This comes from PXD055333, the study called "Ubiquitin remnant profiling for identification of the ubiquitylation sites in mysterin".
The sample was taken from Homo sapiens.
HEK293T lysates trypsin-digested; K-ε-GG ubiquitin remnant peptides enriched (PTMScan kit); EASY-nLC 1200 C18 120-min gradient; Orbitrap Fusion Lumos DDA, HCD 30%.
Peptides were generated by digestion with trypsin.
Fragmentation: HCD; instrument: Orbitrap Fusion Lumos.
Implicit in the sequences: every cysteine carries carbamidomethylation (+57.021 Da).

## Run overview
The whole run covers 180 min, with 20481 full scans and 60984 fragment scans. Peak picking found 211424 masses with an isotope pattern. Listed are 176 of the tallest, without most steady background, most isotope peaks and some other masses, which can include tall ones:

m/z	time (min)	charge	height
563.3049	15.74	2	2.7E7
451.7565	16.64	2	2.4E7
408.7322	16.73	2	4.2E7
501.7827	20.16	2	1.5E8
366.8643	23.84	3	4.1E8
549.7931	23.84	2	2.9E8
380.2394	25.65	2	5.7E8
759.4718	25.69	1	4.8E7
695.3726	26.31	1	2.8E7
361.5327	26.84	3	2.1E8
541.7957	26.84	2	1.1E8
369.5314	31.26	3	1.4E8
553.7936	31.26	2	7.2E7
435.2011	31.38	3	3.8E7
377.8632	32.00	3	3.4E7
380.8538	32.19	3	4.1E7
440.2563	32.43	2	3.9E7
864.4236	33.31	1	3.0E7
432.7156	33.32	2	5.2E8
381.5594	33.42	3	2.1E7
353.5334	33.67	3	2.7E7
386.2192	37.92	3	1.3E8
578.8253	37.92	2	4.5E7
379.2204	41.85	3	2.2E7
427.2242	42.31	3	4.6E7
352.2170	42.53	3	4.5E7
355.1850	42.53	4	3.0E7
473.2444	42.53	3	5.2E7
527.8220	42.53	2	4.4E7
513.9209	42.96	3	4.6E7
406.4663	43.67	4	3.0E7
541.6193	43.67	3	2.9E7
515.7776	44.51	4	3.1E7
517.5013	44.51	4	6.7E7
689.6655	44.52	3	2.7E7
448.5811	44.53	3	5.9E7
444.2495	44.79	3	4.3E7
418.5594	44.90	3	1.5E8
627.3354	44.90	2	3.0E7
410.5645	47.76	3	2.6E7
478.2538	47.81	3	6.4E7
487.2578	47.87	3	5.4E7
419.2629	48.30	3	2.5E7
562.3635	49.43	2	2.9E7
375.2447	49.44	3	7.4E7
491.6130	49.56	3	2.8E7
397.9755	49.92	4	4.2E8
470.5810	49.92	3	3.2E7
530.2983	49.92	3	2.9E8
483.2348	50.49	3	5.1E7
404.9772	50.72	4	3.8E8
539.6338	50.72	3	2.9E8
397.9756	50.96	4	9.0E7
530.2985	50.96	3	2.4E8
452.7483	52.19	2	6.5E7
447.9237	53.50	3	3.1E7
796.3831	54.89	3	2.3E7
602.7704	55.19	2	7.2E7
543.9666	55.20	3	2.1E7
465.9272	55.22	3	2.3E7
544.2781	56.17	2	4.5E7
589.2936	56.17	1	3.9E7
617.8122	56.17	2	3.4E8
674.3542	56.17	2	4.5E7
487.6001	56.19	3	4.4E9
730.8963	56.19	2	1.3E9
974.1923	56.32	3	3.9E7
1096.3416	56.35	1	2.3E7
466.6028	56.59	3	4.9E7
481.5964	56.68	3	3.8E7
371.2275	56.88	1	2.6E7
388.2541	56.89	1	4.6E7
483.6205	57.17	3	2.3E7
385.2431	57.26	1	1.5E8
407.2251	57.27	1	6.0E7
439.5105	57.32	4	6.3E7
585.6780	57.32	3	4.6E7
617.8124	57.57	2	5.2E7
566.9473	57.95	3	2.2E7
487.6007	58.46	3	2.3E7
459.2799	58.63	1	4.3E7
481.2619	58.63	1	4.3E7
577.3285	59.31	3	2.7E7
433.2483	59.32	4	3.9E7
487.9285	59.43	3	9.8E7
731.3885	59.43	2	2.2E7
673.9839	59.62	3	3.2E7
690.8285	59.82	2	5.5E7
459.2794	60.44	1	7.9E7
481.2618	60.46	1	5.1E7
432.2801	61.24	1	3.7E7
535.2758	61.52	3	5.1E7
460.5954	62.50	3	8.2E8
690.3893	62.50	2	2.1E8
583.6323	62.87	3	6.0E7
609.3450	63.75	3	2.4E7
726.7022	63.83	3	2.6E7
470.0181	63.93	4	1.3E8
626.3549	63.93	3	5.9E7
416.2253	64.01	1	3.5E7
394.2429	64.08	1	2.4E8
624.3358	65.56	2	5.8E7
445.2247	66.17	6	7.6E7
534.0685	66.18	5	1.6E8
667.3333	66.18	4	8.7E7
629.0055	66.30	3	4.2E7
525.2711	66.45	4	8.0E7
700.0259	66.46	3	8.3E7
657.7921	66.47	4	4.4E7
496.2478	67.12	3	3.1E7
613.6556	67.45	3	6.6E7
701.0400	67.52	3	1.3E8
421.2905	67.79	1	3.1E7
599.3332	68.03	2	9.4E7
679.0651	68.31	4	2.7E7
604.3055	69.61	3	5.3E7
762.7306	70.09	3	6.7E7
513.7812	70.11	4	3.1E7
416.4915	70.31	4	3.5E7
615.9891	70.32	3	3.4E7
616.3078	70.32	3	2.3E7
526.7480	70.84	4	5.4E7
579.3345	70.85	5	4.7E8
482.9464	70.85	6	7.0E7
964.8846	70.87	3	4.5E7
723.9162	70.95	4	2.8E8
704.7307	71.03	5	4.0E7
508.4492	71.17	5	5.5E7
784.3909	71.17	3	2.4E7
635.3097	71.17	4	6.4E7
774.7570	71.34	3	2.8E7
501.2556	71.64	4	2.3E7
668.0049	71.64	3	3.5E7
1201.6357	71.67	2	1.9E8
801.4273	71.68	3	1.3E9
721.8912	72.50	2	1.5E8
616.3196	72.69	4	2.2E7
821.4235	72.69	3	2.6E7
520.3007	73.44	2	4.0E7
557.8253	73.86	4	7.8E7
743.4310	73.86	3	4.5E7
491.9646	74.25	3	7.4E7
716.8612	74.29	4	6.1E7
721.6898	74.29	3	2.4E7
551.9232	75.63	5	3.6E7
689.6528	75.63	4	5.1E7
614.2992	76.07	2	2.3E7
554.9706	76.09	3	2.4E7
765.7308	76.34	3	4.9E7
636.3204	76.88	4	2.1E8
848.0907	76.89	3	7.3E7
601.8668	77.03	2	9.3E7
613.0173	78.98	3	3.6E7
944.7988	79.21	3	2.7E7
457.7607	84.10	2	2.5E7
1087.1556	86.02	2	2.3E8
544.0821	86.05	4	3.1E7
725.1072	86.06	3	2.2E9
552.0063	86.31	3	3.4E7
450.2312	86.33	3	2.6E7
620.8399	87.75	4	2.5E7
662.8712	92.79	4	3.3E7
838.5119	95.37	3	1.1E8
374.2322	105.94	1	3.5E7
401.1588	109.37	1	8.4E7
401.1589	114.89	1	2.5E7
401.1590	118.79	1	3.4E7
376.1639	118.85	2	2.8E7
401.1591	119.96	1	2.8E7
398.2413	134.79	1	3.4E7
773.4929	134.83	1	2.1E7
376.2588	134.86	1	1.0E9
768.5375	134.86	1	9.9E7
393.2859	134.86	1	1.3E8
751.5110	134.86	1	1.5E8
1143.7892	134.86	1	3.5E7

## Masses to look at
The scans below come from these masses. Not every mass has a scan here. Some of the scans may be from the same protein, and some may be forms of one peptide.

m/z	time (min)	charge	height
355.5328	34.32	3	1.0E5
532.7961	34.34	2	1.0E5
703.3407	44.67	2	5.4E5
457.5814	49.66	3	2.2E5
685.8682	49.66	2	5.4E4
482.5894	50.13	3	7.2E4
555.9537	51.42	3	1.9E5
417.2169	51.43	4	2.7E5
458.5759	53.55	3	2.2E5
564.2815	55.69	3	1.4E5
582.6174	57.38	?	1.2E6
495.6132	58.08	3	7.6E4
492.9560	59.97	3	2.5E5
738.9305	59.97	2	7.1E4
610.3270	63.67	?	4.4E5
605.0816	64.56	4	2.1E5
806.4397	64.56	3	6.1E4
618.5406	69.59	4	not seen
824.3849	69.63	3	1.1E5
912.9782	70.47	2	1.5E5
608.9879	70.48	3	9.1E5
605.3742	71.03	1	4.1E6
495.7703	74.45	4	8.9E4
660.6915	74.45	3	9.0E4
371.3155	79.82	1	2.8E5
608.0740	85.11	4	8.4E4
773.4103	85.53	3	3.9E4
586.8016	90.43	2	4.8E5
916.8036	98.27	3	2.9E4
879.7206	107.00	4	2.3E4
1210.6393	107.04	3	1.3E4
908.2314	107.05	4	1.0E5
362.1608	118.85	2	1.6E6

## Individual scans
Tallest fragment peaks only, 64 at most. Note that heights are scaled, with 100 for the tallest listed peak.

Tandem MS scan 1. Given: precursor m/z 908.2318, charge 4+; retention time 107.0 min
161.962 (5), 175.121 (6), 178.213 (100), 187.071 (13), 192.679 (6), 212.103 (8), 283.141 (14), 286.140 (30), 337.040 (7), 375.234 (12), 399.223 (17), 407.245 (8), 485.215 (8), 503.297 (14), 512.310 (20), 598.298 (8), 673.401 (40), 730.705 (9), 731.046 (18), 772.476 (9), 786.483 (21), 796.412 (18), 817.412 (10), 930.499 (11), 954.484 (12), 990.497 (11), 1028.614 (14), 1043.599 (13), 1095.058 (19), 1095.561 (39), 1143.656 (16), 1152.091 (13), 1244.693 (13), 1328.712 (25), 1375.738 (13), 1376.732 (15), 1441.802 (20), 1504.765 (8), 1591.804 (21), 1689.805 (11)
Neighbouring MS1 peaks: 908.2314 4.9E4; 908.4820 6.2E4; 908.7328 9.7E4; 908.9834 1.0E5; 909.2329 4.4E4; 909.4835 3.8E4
Peptide: DAVLLLFANKQDLPNAMAISEMTDK[+114.0429]LGLQSLR [0.99]
Fragment matches:
- y1, 175.121
- b2, 187.071
- PN internal, 212.103
- PNA internal, 283.141
- b3, 286.140
- y3, 375.234
- b4, 399.223
- PNAMA internal, 485.215
- y4, 503.297
- b5, 512.310
- PNAMAI internal, 598.298
- y6, 673.401
- b7, 772.476
- y7, 786.483
- y13++, 796.412
- y8, 1028.614
- y19++, 1095.058
- y19++ isotope, 1095.561
- y9, 1143.656
- y10, 1244.693
- b12, 1328.712
- y11, 1375.738
- y11 isotope, 1376.732
- b13, 1441.802
- y12, 1504.765
- y13, 1591.804

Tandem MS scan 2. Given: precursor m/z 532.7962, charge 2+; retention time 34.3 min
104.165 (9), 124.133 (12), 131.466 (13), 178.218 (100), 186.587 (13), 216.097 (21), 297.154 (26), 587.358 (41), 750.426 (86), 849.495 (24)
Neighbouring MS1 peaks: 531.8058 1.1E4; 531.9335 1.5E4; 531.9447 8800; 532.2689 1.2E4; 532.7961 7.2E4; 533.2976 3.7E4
Peptide: NTVYAVK[+114.0429]R [0.90]
Fragment matches:
- b2, 216.097
- b3-H2O, 297.154
- y4, 587.358
- y5, 750.426
- y6, 849.495

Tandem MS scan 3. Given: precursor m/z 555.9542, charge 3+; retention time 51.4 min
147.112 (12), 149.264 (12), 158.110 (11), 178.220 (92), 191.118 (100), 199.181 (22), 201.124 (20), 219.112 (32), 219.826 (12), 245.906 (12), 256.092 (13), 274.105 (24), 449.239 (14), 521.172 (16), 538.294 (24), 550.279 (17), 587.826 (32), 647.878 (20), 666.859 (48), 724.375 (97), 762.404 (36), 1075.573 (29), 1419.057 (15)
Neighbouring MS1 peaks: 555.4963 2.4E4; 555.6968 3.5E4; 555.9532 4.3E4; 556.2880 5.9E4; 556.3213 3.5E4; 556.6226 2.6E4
Peptide: AFDSAVAK[+114.0429]ALEHHR [0.90]
Fragment matches:
- a2, 191.118
- b2, 219.112
- DSA-H2O internal, 256.092
- DSA internal, 274.105
- y3, 449.239
- y8++, 538.294
- prec-NH3+++, 550.279
- y9++, 587.826
- y11++, 666.859
- y12++, 724.375
- y6, 762.404
- y8, 1075.573

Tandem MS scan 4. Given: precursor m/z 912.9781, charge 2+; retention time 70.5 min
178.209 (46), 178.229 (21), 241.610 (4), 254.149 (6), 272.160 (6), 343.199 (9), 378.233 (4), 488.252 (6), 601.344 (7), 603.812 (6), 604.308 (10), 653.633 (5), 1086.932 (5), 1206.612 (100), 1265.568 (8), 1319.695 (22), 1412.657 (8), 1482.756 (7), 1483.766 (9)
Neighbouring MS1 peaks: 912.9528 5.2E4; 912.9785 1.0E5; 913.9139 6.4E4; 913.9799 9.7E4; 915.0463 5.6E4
Peptide: GTLAYLPEEYIK[+114.0429]TGR [0.90]
Fragment matches:
- b3-H2O, 254.149
- b3, 272.160
- b4, 343.199
- b5-H2O, 488.252
- b6-H2O, 601.344
- y9++, 603.812
- y9, 1206.612
- y10, 1319.695
- y11, 1482.756
- y11 isotope, 1483.766

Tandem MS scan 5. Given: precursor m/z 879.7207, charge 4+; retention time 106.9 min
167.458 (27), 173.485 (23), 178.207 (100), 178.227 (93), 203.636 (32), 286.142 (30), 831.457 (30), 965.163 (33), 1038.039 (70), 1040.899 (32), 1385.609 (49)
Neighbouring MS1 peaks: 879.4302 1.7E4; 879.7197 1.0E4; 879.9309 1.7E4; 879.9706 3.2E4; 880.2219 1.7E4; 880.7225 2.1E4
Peptide: DAVLLLFANKQDLPNAMAISEMTDKLGLQSLR [0.60] / anything else [0.40]
Fragment matches:
- b3, 286.142
- y15++, 831.457
- y19++, 1038.039

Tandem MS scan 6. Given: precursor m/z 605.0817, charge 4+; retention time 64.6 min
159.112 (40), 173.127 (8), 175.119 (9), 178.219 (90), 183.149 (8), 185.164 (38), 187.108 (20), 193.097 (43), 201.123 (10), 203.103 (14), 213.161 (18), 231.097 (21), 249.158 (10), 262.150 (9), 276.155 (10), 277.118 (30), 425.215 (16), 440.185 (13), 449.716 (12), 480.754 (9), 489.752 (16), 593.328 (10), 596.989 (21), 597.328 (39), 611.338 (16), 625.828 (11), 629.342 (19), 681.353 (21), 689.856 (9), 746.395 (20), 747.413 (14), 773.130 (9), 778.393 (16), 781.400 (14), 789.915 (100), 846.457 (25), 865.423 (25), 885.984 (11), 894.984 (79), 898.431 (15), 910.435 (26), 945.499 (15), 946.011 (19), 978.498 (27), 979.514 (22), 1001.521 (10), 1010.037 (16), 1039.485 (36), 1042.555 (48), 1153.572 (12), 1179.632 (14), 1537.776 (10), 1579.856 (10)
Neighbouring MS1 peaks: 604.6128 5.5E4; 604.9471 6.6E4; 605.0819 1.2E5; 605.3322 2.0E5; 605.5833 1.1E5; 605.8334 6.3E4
Peptide: VLSVETPLSIQAHPNK[+114.0429]ELAEK [0.95]
Fragment matches:
- SV-CO internal, 159.112
- LS-CO internal, 173.127
- a2, 185.164
- SV internal, 187.108
- LS internal, 201.123
- ET-CO internal, 203.103
- b2, 213.161
- ET internal, 231.097
- y2, 276.155
- y15+++, 596.989
- y15+++ isotope, 597.328
- b6-H2O, 611.338
- y10++, 625.828
- b6, 629.342
- y11-NH3++, 681.353
- y11++, 689.856
- y12++, 746.395
- y13-NH3++, 781.400
- y13++, 789.915
- y14++, 846.457
- y15-H2O++, 885.984
- y15++, 894.984
- y7, 945.499
- b17++, 979.514
- y17-NH3++, 1001.521
- y17++, 1010.037
- y8, 1042.555
- y9, 1179.632

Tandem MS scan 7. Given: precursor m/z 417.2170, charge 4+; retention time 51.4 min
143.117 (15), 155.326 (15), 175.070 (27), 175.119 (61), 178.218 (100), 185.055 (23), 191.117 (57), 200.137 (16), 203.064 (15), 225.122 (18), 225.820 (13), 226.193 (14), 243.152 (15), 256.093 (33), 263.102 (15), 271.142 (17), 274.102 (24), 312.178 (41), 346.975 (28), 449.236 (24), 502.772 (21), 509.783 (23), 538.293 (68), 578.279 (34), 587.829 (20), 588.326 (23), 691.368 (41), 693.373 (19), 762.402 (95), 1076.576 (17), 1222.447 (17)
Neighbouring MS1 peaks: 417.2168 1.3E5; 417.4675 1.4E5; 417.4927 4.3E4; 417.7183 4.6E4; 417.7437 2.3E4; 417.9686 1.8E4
Same neutral mass as scan 3, at another charge and at about the same time. Shared peaks include scan 3's y3, y6, y8++ and y9++.
Peptide: AFDSAVAK[+114.0429]ALEHHR [0.99]
Fragment matches:
- y1, 175.119
- a2, 191.117
- y3++, 225.122
- DSA-H2O internal, 256.093
- FD internal, 263.102
- DSA internal, 274.102
- y2, 312.178
- y3, 449.236
- y7++, 502.772
- y8++, 538.293
- y4, 578.279
- y9++, 587.829
- y9++ isotope, 588.326
- y5, 691.368
- y6, 762.402

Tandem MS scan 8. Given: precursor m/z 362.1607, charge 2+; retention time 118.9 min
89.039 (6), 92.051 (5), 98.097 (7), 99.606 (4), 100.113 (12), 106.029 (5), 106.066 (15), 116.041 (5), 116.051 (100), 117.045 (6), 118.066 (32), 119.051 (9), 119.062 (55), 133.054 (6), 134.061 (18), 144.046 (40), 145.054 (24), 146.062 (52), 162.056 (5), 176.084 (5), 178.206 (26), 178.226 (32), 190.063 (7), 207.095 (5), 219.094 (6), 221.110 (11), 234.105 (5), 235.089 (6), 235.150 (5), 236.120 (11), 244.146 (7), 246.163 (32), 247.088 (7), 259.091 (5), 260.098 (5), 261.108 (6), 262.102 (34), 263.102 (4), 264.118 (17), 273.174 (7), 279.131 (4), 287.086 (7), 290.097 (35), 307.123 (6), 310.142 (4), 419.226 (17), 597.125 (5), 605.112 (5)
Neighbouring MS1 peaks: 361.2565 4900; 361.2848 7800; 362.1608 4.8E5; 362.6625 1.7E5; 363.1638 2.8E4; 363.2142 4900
Peptide: unassigned

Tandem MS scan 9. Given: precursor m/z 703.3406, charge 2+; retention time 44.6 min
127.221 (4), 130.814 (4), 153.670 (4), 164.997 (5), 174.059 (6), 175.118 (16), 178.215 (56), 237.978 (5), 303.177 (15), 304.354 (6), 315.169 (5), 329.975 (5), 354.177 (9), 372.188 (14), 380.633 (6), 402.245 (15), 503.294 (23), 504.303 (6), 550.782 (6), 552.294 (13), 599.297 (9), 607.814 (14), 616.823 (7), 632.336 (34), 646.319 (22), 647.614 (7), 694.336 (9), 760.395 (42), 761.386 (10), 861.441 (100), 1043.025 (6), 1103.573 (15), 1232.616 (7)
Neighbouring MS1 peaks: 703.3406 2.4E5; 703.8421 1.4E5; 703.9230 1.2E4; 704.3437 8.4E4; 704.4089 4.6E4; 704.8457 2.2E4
Peptide: [+42.0106]-MEK[+114.0429]TQETVQR [0.99]
Fragment matches:
- b1, 174.059
- y1, 175.118
- y2, 303.177
- y6-NH3++, 372.188
- y3, 402.245
- y4, 503.294
- y8++, 552.294
- y9-H2O++, 607.814
- y5, 632.336
- prec-H2O++, 694.336
- y6, 760.395
- y7, 861.441
- y8, 1103.573
- y9, 1232.616

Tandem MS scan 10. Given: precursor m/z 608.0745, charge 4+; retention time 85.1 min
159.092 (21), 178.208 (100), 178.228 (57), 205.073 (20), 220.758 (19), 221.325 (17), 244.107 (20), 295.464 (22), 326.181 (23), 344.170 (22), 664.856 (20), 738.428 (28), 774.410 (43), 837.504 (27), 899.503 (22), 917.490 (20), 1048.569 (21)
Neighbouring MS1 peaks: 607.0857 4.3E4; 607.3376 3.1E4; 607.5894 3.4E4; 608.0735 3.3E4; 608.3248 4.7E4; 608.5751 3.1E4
Peptide: GAGWLFGAK[+114.0429]VTNEFVHINNLK [0.60] / anything else [0.40]
Fragment matches:
- imm(W), 159.092
- y11++, 664.856
- y6, 738.428
- y7, 837.504

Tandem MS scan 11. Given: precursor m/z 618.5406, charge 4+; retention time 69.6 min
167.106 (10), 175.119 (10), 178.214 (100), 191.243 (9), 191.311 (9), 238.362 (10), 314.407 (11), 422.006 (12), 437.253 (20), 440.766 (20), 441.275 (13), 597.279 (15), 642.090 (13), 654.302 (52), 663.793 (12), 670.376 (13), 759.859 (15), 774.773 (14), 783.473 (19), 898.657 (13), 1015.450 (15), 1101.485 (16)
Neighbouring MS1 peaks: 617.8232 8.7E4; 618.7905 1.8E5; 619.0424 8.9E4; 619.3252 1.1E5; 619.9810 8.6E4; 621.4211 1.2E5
Peptide: GTHNFSEELK[+114.0429]IGEGGFGCVYR [0.90]
Fragment matches:
- y1, 175.119
- y3, 437.253
- y4, 597.279
- y5, 654.302
- b9, 1015.450
- y10, 1101.485

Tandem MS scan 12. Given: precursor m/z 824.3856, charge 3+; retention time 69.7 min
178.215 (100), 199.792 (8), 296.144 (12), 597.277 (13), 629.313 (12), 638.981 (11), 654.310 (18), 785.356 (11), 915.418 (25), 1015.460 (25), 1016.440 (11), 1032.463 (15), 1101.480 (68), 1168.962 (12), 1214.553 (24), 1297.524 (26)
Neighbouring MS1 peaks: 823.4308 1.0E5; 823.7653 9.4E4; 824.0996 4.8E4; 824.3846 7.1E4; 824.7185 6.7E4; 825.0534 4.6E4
Same neutral mass as scan 11, in a different charge state and at about the same time. Recurring here: scan 11's b9, y4, y5 and y10.
Peptide: GTHNFSEELK[+114.0429]IGEGGFGCVYR [0.90]
Fragment matches:
- y4, 597.277
- y5, 654.310
- y8, 915.418
- b9, 1015.460
- y10, 1101.480
- y11, 1214.553

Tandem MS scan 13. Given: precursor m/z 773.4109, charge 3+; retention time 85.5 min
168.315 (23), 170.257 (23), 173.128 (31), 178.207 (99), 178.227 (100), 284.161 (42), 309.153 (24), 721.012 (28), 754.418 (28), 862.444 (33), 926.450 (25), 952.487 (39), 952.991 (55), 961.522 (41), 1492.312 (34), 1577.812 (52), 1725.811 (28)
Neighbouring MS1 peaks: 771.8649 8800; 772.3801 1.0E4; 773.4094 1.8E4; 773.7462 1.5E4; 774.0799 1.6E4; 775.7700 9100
Peptide: TVTIPTQPYQDIVTALK[+114.0429]CR [0.60] / anything else [0.40]
Fragment matches:
- a2, 173.128
- b3-H2O, 284.161
- y6, 862.444
- y15++, 952.487
- y15++ isotope, 952.991
- y7, 961.522
- y12, 1577.812

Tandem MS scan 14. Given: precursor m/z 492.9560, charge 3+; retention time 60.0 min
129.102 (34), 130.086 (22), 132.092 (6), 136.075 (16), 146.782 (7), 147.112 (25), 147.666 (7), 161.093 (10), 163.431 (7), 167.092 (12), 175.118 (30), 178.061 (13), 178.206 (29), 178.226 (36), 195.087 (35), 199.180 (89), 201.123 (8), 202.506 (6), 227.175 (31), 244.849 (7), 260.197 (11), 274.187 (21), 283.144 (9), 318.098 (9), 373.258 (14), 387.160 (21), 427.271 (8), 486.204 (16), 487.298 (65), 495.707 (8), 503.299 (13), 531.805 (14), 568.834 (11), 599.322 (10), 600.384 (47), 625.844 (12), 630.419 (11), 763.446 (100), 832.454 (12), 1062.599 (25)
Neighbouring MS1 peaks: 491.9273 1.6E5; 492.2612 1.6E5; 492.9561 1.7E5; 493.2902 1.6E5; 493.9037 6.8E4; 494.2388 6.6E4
Peptide: ILSTGK[+114.0429]YLNVVR [0.99]
Fragment matches:
- imm(Y), 136.075
- y1, 175.118
- a2, 199.180
- LS internal, 201.123
- b2, 227.175
- y2, 274.187
- y3, 373.258
- y4, 487.298
- y7++, 503.299
- y8++, 531.805
- y5, 600.384
- y10++, 625.844
- y6, 763.446
- y8, 1062.599

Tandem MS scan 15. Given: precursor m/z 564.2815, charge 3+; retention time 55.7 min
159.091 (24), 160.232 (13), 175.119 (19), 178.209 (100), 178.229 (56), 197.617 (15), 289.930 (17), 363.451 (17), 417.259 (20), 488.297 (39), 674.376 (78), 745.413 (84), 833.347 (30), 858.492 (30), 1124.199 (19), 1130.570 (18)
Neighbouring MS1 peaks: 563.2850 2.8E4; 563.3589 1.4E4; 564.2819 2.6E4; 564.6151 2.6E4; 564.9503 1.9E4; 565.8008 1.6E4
Peptide: FGNEEQQLAWAK[+114.0429]R [0.99]
Fragment matches:
- imm(W), 159.091
- y1, 175.119
- y2, 417.259
- y3, 488.297
- y4, 674.376
- y5, 745.413
- b7, 833.347
- y6, 858.492

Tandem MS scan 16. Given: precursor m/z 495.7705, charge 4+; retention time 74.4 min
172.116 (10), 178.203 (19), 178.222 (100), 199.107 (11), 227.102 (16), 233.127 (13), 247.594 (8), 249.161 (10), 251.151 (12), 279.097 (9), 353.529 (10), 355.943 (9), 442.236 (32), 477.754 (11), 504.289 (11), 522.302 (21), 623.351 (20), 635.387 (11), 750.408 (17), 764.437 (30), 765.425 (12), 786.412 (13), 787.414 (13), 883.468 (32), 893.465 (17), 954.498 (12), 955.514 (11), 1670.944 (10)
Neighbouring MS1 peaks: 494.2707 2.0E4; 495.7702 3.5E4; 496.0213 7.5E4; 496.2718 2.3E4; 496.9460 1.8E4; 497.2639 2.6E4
Peptide: LHVTALDYLAPYAK[+114.0429]YK [0.98]
Fragment matches:
- b2, 251.151
- y6++, 442.236
- y7++, 477.754
- b5-H2O, 504.289
- b5, 522.302
- y4, 623.351
- b6, 635.387
- b7, 750.408
- y5, 786.412
- y5 isotope, 787.414
- y6, 883.468
- y7, 954.498

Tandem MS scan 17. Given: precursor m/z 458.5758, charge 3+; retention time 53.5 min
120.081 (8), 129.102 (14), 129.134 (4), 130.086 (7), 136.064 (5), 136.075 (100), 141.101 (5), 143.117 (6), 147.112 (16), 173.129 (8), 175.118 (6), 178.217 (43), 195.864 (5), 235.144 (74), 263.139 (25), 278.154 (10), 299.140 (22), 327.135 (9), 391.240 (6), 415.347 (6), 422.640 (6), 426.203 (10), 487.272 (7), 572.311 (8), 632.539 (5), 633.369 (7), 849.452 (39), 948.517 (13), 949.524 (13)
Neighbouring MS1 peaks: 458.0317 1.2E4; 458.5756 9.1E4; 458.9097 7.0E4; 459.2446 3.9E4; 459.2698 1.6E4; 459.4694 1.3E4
Peptide: VYYVSEK[+114.0429]IMK [0.99]
Fragment matches:
- y1-H2O, 129.102
- y1-NH3, 130.086
- imm(Y), 136.075
- y1, 147.112
- a2, 235.144
- b2, 263.139
- y2, 278.154
- YY-CO internal, 299.140
- YY internal, 327.135
- y3, 391.240
- b3, 426.203
- K[+114.0429]IM internal, 487.272
- y4, 633.369
- y6, 849.452
- y7, 948.517
- y7 isotope, 949.524

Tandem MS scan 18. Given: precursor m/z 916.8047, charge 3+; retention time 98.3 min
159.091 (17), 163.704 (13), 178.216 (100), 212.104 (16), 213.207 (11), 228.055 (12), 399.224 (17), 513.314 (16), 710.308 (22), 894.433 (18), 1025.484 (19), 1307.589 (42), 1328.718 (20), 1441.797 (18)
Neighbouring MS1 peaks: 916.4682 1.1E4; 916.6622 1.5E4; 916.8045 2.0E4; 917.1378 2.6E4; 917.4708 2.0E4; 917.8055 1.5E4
Against scan 1, this peptide measures about 881.51 Da lighter. Shared peaks include scan 1's b4, b12 and b13. Moved by the same mass: that scan's y13 to 710.308 (y6 here).
Peptide: DAVLLLFANKQDLPNAMAISEMTDK [0.90]
Fragment matches:
- PN internal, 212.104
- b4, 399.224
- y6, 710.308
- y8, 894.433
- y9, 1025.484
- y12, 1307.589
- b12, 1328.718
- b13, 1441.797

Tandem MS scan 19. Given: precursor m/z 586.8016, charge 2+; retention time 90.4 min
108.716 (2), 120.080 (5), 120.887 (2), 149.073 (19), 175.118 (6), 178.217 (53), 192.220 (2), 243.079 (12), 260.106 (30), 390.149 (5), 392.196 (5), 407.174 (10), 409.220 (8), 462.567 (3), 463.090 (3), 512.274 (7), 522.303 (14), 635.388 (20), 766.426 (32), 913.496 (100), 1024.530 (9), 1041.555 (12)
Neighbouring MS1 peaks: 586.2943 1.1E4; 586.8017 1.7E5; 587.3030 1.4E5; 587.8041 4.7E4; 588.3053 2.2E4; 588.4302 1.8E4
Peptide: MQFMLLFSR [0.99]
Fragment matches:
- imm(F), 120.080
- y1, 175.118
- b2-NH3, 243.079
- b2, 260.106
- b3-NH3, 390.149
- y3-NH3, 392.196
- b3, 407.174
- y3, 409.220
- y8-H2O++, 512.274
- y4, 522.303
- y5, 635.388
- y6, 766.426
- y7, 913.496
- y8-NH3, 1024.530
- y8, 1041.555

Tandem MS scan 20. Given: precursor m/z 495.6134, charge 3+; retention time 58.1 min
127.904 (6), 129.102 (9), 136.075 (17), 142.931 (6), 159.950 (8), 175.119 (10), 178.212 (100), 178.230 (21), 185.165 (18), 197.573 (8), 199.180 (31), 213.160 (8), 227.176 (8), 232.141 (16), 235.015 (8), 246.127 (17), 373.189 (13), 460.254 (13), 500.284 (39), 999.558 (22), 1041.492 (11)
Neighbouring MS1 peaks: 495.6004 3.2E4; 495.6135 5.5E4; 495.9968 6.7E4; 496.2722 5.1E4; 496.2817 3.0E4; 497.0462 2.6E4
Peptide: VICIPK[+114.0429]SITPSR [0.90]
Fragment matches:
- y1, 175.119
- a2, 185.165
- b2, 213.160
- b3, 373.189
- y4, 460.254
- y8++, 500.284
- y8, 999.558

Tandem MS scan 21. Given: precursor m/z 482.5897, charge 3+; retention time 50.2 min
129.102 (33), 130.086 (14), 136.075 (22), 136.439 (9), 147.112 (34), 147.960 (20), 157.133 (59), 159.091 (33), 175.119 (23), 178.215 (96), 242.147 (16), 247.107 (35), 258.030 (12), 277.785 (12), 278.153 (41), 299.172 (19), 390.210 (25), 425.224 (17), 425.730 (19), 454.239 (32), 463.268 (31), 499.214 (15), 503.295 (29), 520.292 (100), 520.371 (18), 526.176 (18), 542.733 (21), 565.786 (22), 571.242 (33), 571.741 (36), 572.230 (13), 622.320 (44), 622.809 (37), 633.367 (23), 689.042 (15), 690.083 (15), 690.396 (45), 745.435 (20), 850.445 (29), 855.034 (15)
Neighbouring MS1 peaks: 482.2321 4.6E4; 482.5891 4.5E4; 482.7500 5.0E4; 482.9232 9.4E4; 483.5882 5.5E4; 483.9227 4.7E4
Peptide: none found

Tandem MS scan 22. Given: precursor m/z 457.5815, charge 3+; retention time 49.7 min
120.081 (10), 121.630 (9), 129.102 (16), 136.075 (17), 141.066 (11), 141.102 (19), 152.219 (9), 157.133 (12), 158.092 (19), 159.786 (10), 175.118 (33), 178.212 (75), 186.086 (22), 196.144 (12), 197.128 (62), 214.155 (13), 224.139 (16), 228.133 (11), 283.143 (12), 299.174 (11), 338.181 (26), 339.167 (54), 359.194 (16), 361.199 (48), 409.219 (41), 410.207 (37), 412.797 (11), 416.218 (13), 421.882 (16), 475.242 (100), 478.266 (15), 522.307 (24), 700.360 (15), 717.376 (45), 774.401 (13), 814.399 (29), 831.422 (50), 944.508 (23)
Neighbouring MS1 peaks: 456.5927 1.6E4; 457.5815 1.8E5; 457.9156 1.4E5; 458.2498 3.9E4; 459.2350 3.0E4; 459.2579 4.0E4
Peptide: QLNALNK[+114.0429]NWR [0.99]
Fragment matches:
- y1-NH3, 158.092
- y1, 175.118
- NA internal, 186.086
- a2, 214.155
- b2-H2O, 224.139
- LN internal, 228.133
- LNA internal, 299.174
- b3-H2O, 338.181
- b3-NH3, 339.167
- y4++, 359.194
- y2, 361.199
- b4-H2O, 409.219
- b4-NH3, 410.207
- y5++, 416.218
- y3, 475.242
- b5-H2O, 522.307
- y4-NH3, 700.360
- y4, 717.376
- y5-NH3, 814.399
- y5, 831.422
- y6, 944.508

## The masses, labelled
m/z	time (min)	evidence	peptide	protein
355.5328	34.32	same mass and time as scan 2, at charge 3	NTVYAVK[+114.0429]R	IRAK1
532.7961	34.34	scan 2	NTVYAVK[+114.0429]R	IRAK1
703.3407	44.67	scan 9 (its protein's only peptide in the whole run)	[+42.0106]-MEK[+114.0429]TQETVQR	GGPS1 (rests on one peptide)
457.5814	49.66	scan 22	QLNALNK[+114.0429]NWR	AKR1A1
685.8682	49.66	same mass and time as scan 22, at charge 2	QLNALNK[+114.0429]NWR	AKR1A1
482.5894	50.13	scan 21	unassigned	-
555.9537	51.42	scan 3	AFDSAVAK[+114.0429]ALEHHR	IMMT
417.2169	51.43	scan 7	AFDSAVAK[+114.0429]ALEHHR	IMMT
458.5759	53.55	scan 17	VYYVSEK[+114.0429]IMK	NIP7
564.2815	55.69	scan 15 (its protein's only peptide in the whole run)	FGNEEQQLAWAK[+114.0429]R	EPS15L1 (rests on one peptide)
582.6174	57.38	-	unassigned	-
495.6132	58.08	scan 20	VICIPK[+114.0429]SITPSR	AKR1A1
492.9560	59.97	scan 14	ILSTGK[+114.0429]YLNVVR	TUBGCP2
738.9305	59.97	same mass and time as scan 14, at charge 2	ILSTGK[+114.0429]YLNVVR	TUBGCP2
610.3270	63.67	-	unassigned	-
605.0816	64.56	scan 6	VLSVETPLSIQAHPNK[+114.0429]ELAEK	MPI
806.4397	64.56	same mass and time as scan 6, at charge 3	VLSVETPLSIQAHPNK[+114.0429]ELAEK	MPI
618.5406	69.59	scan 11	GTHNFSEELK[+114.0429]IGEGGFGCVYR	IRAK1
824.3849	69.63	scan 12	GTHNFSEELK[+114.0429]IGEGGFGCVYR	IRAK1
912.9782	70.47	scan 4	GTLAYLPEEYIK[+114.0429]TGR	IRAK1
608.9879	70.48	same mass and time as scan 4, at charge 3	GTLAYLPEEYIK[+114.0429]TGR	IRAK1
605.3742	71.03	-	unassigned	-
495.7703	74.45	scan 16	LHVTALDYLAPYAK[+114.0429]YK	NIP7
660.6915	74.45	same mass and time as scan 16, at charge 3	LHVTALDYLAPYAK[+114.0429]YK	NIP7
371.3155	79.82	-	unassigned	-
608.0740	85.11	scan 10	GAGWLFGAK[+114.0429]VTNEFVHINNLK (uncertain)	PPP6C, if the peptide is right
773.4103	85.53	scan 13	TVTIPTQPYQDIVTALK[+114.0429]CR (uncertain)	WAPL, if the peptide is right
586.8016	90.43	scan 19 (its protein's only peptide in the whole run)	MQFMLLFSR	AP1S2 (rests on one peptide)
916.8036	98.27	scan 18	DAVLLLFANKQDLPNAMAISEMTDK	ARF4
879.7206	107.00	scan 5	DAVLLLFANKQDLPNAMAISEMTDKLGLQSLR (uncertain)	ARF4, if the peptide is right
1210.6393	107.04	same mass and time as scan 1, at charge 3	DAVLLLFANKQDLPNAMAISEMTDK[+114.0429]LGLQSLR	ARF4
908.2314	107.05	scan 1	DAVLLLFANKQDLPNAMAISEMTDK[+114.0429]LGLQSLR	ARF4
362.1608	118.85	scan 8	unassigned	-

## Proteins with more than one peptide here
- Scans 1 and 18: 2 peptides of ADP-ribosylation factor 4 (ARF4, P18085). These scans cover residues 118-149 of its 180 residues. Scan 5 may belong here too.
- Scans 2, 4, 11 and 12: 3 peptides of Interleukin-1 receptor-associated kinase 1 (IRAK1, P51617). These scans cover residues 208-228, 233-240 and 386-400 of its 712 residues.
- Scans 16 and 17: 2 peptides of 60S ribosome subunit biogenesis protein NIP7 homolog (NIP7, Q9Y221). These scans cover residues 44-53 and 81-96 of its 180 residues.
- Scans 20 and 22: 2 peptides of Aldo-keto reductase family 1 member A1 (AKR1A1, P14550). These scans cover residues 258-269 and 288-297 of its 325 residues.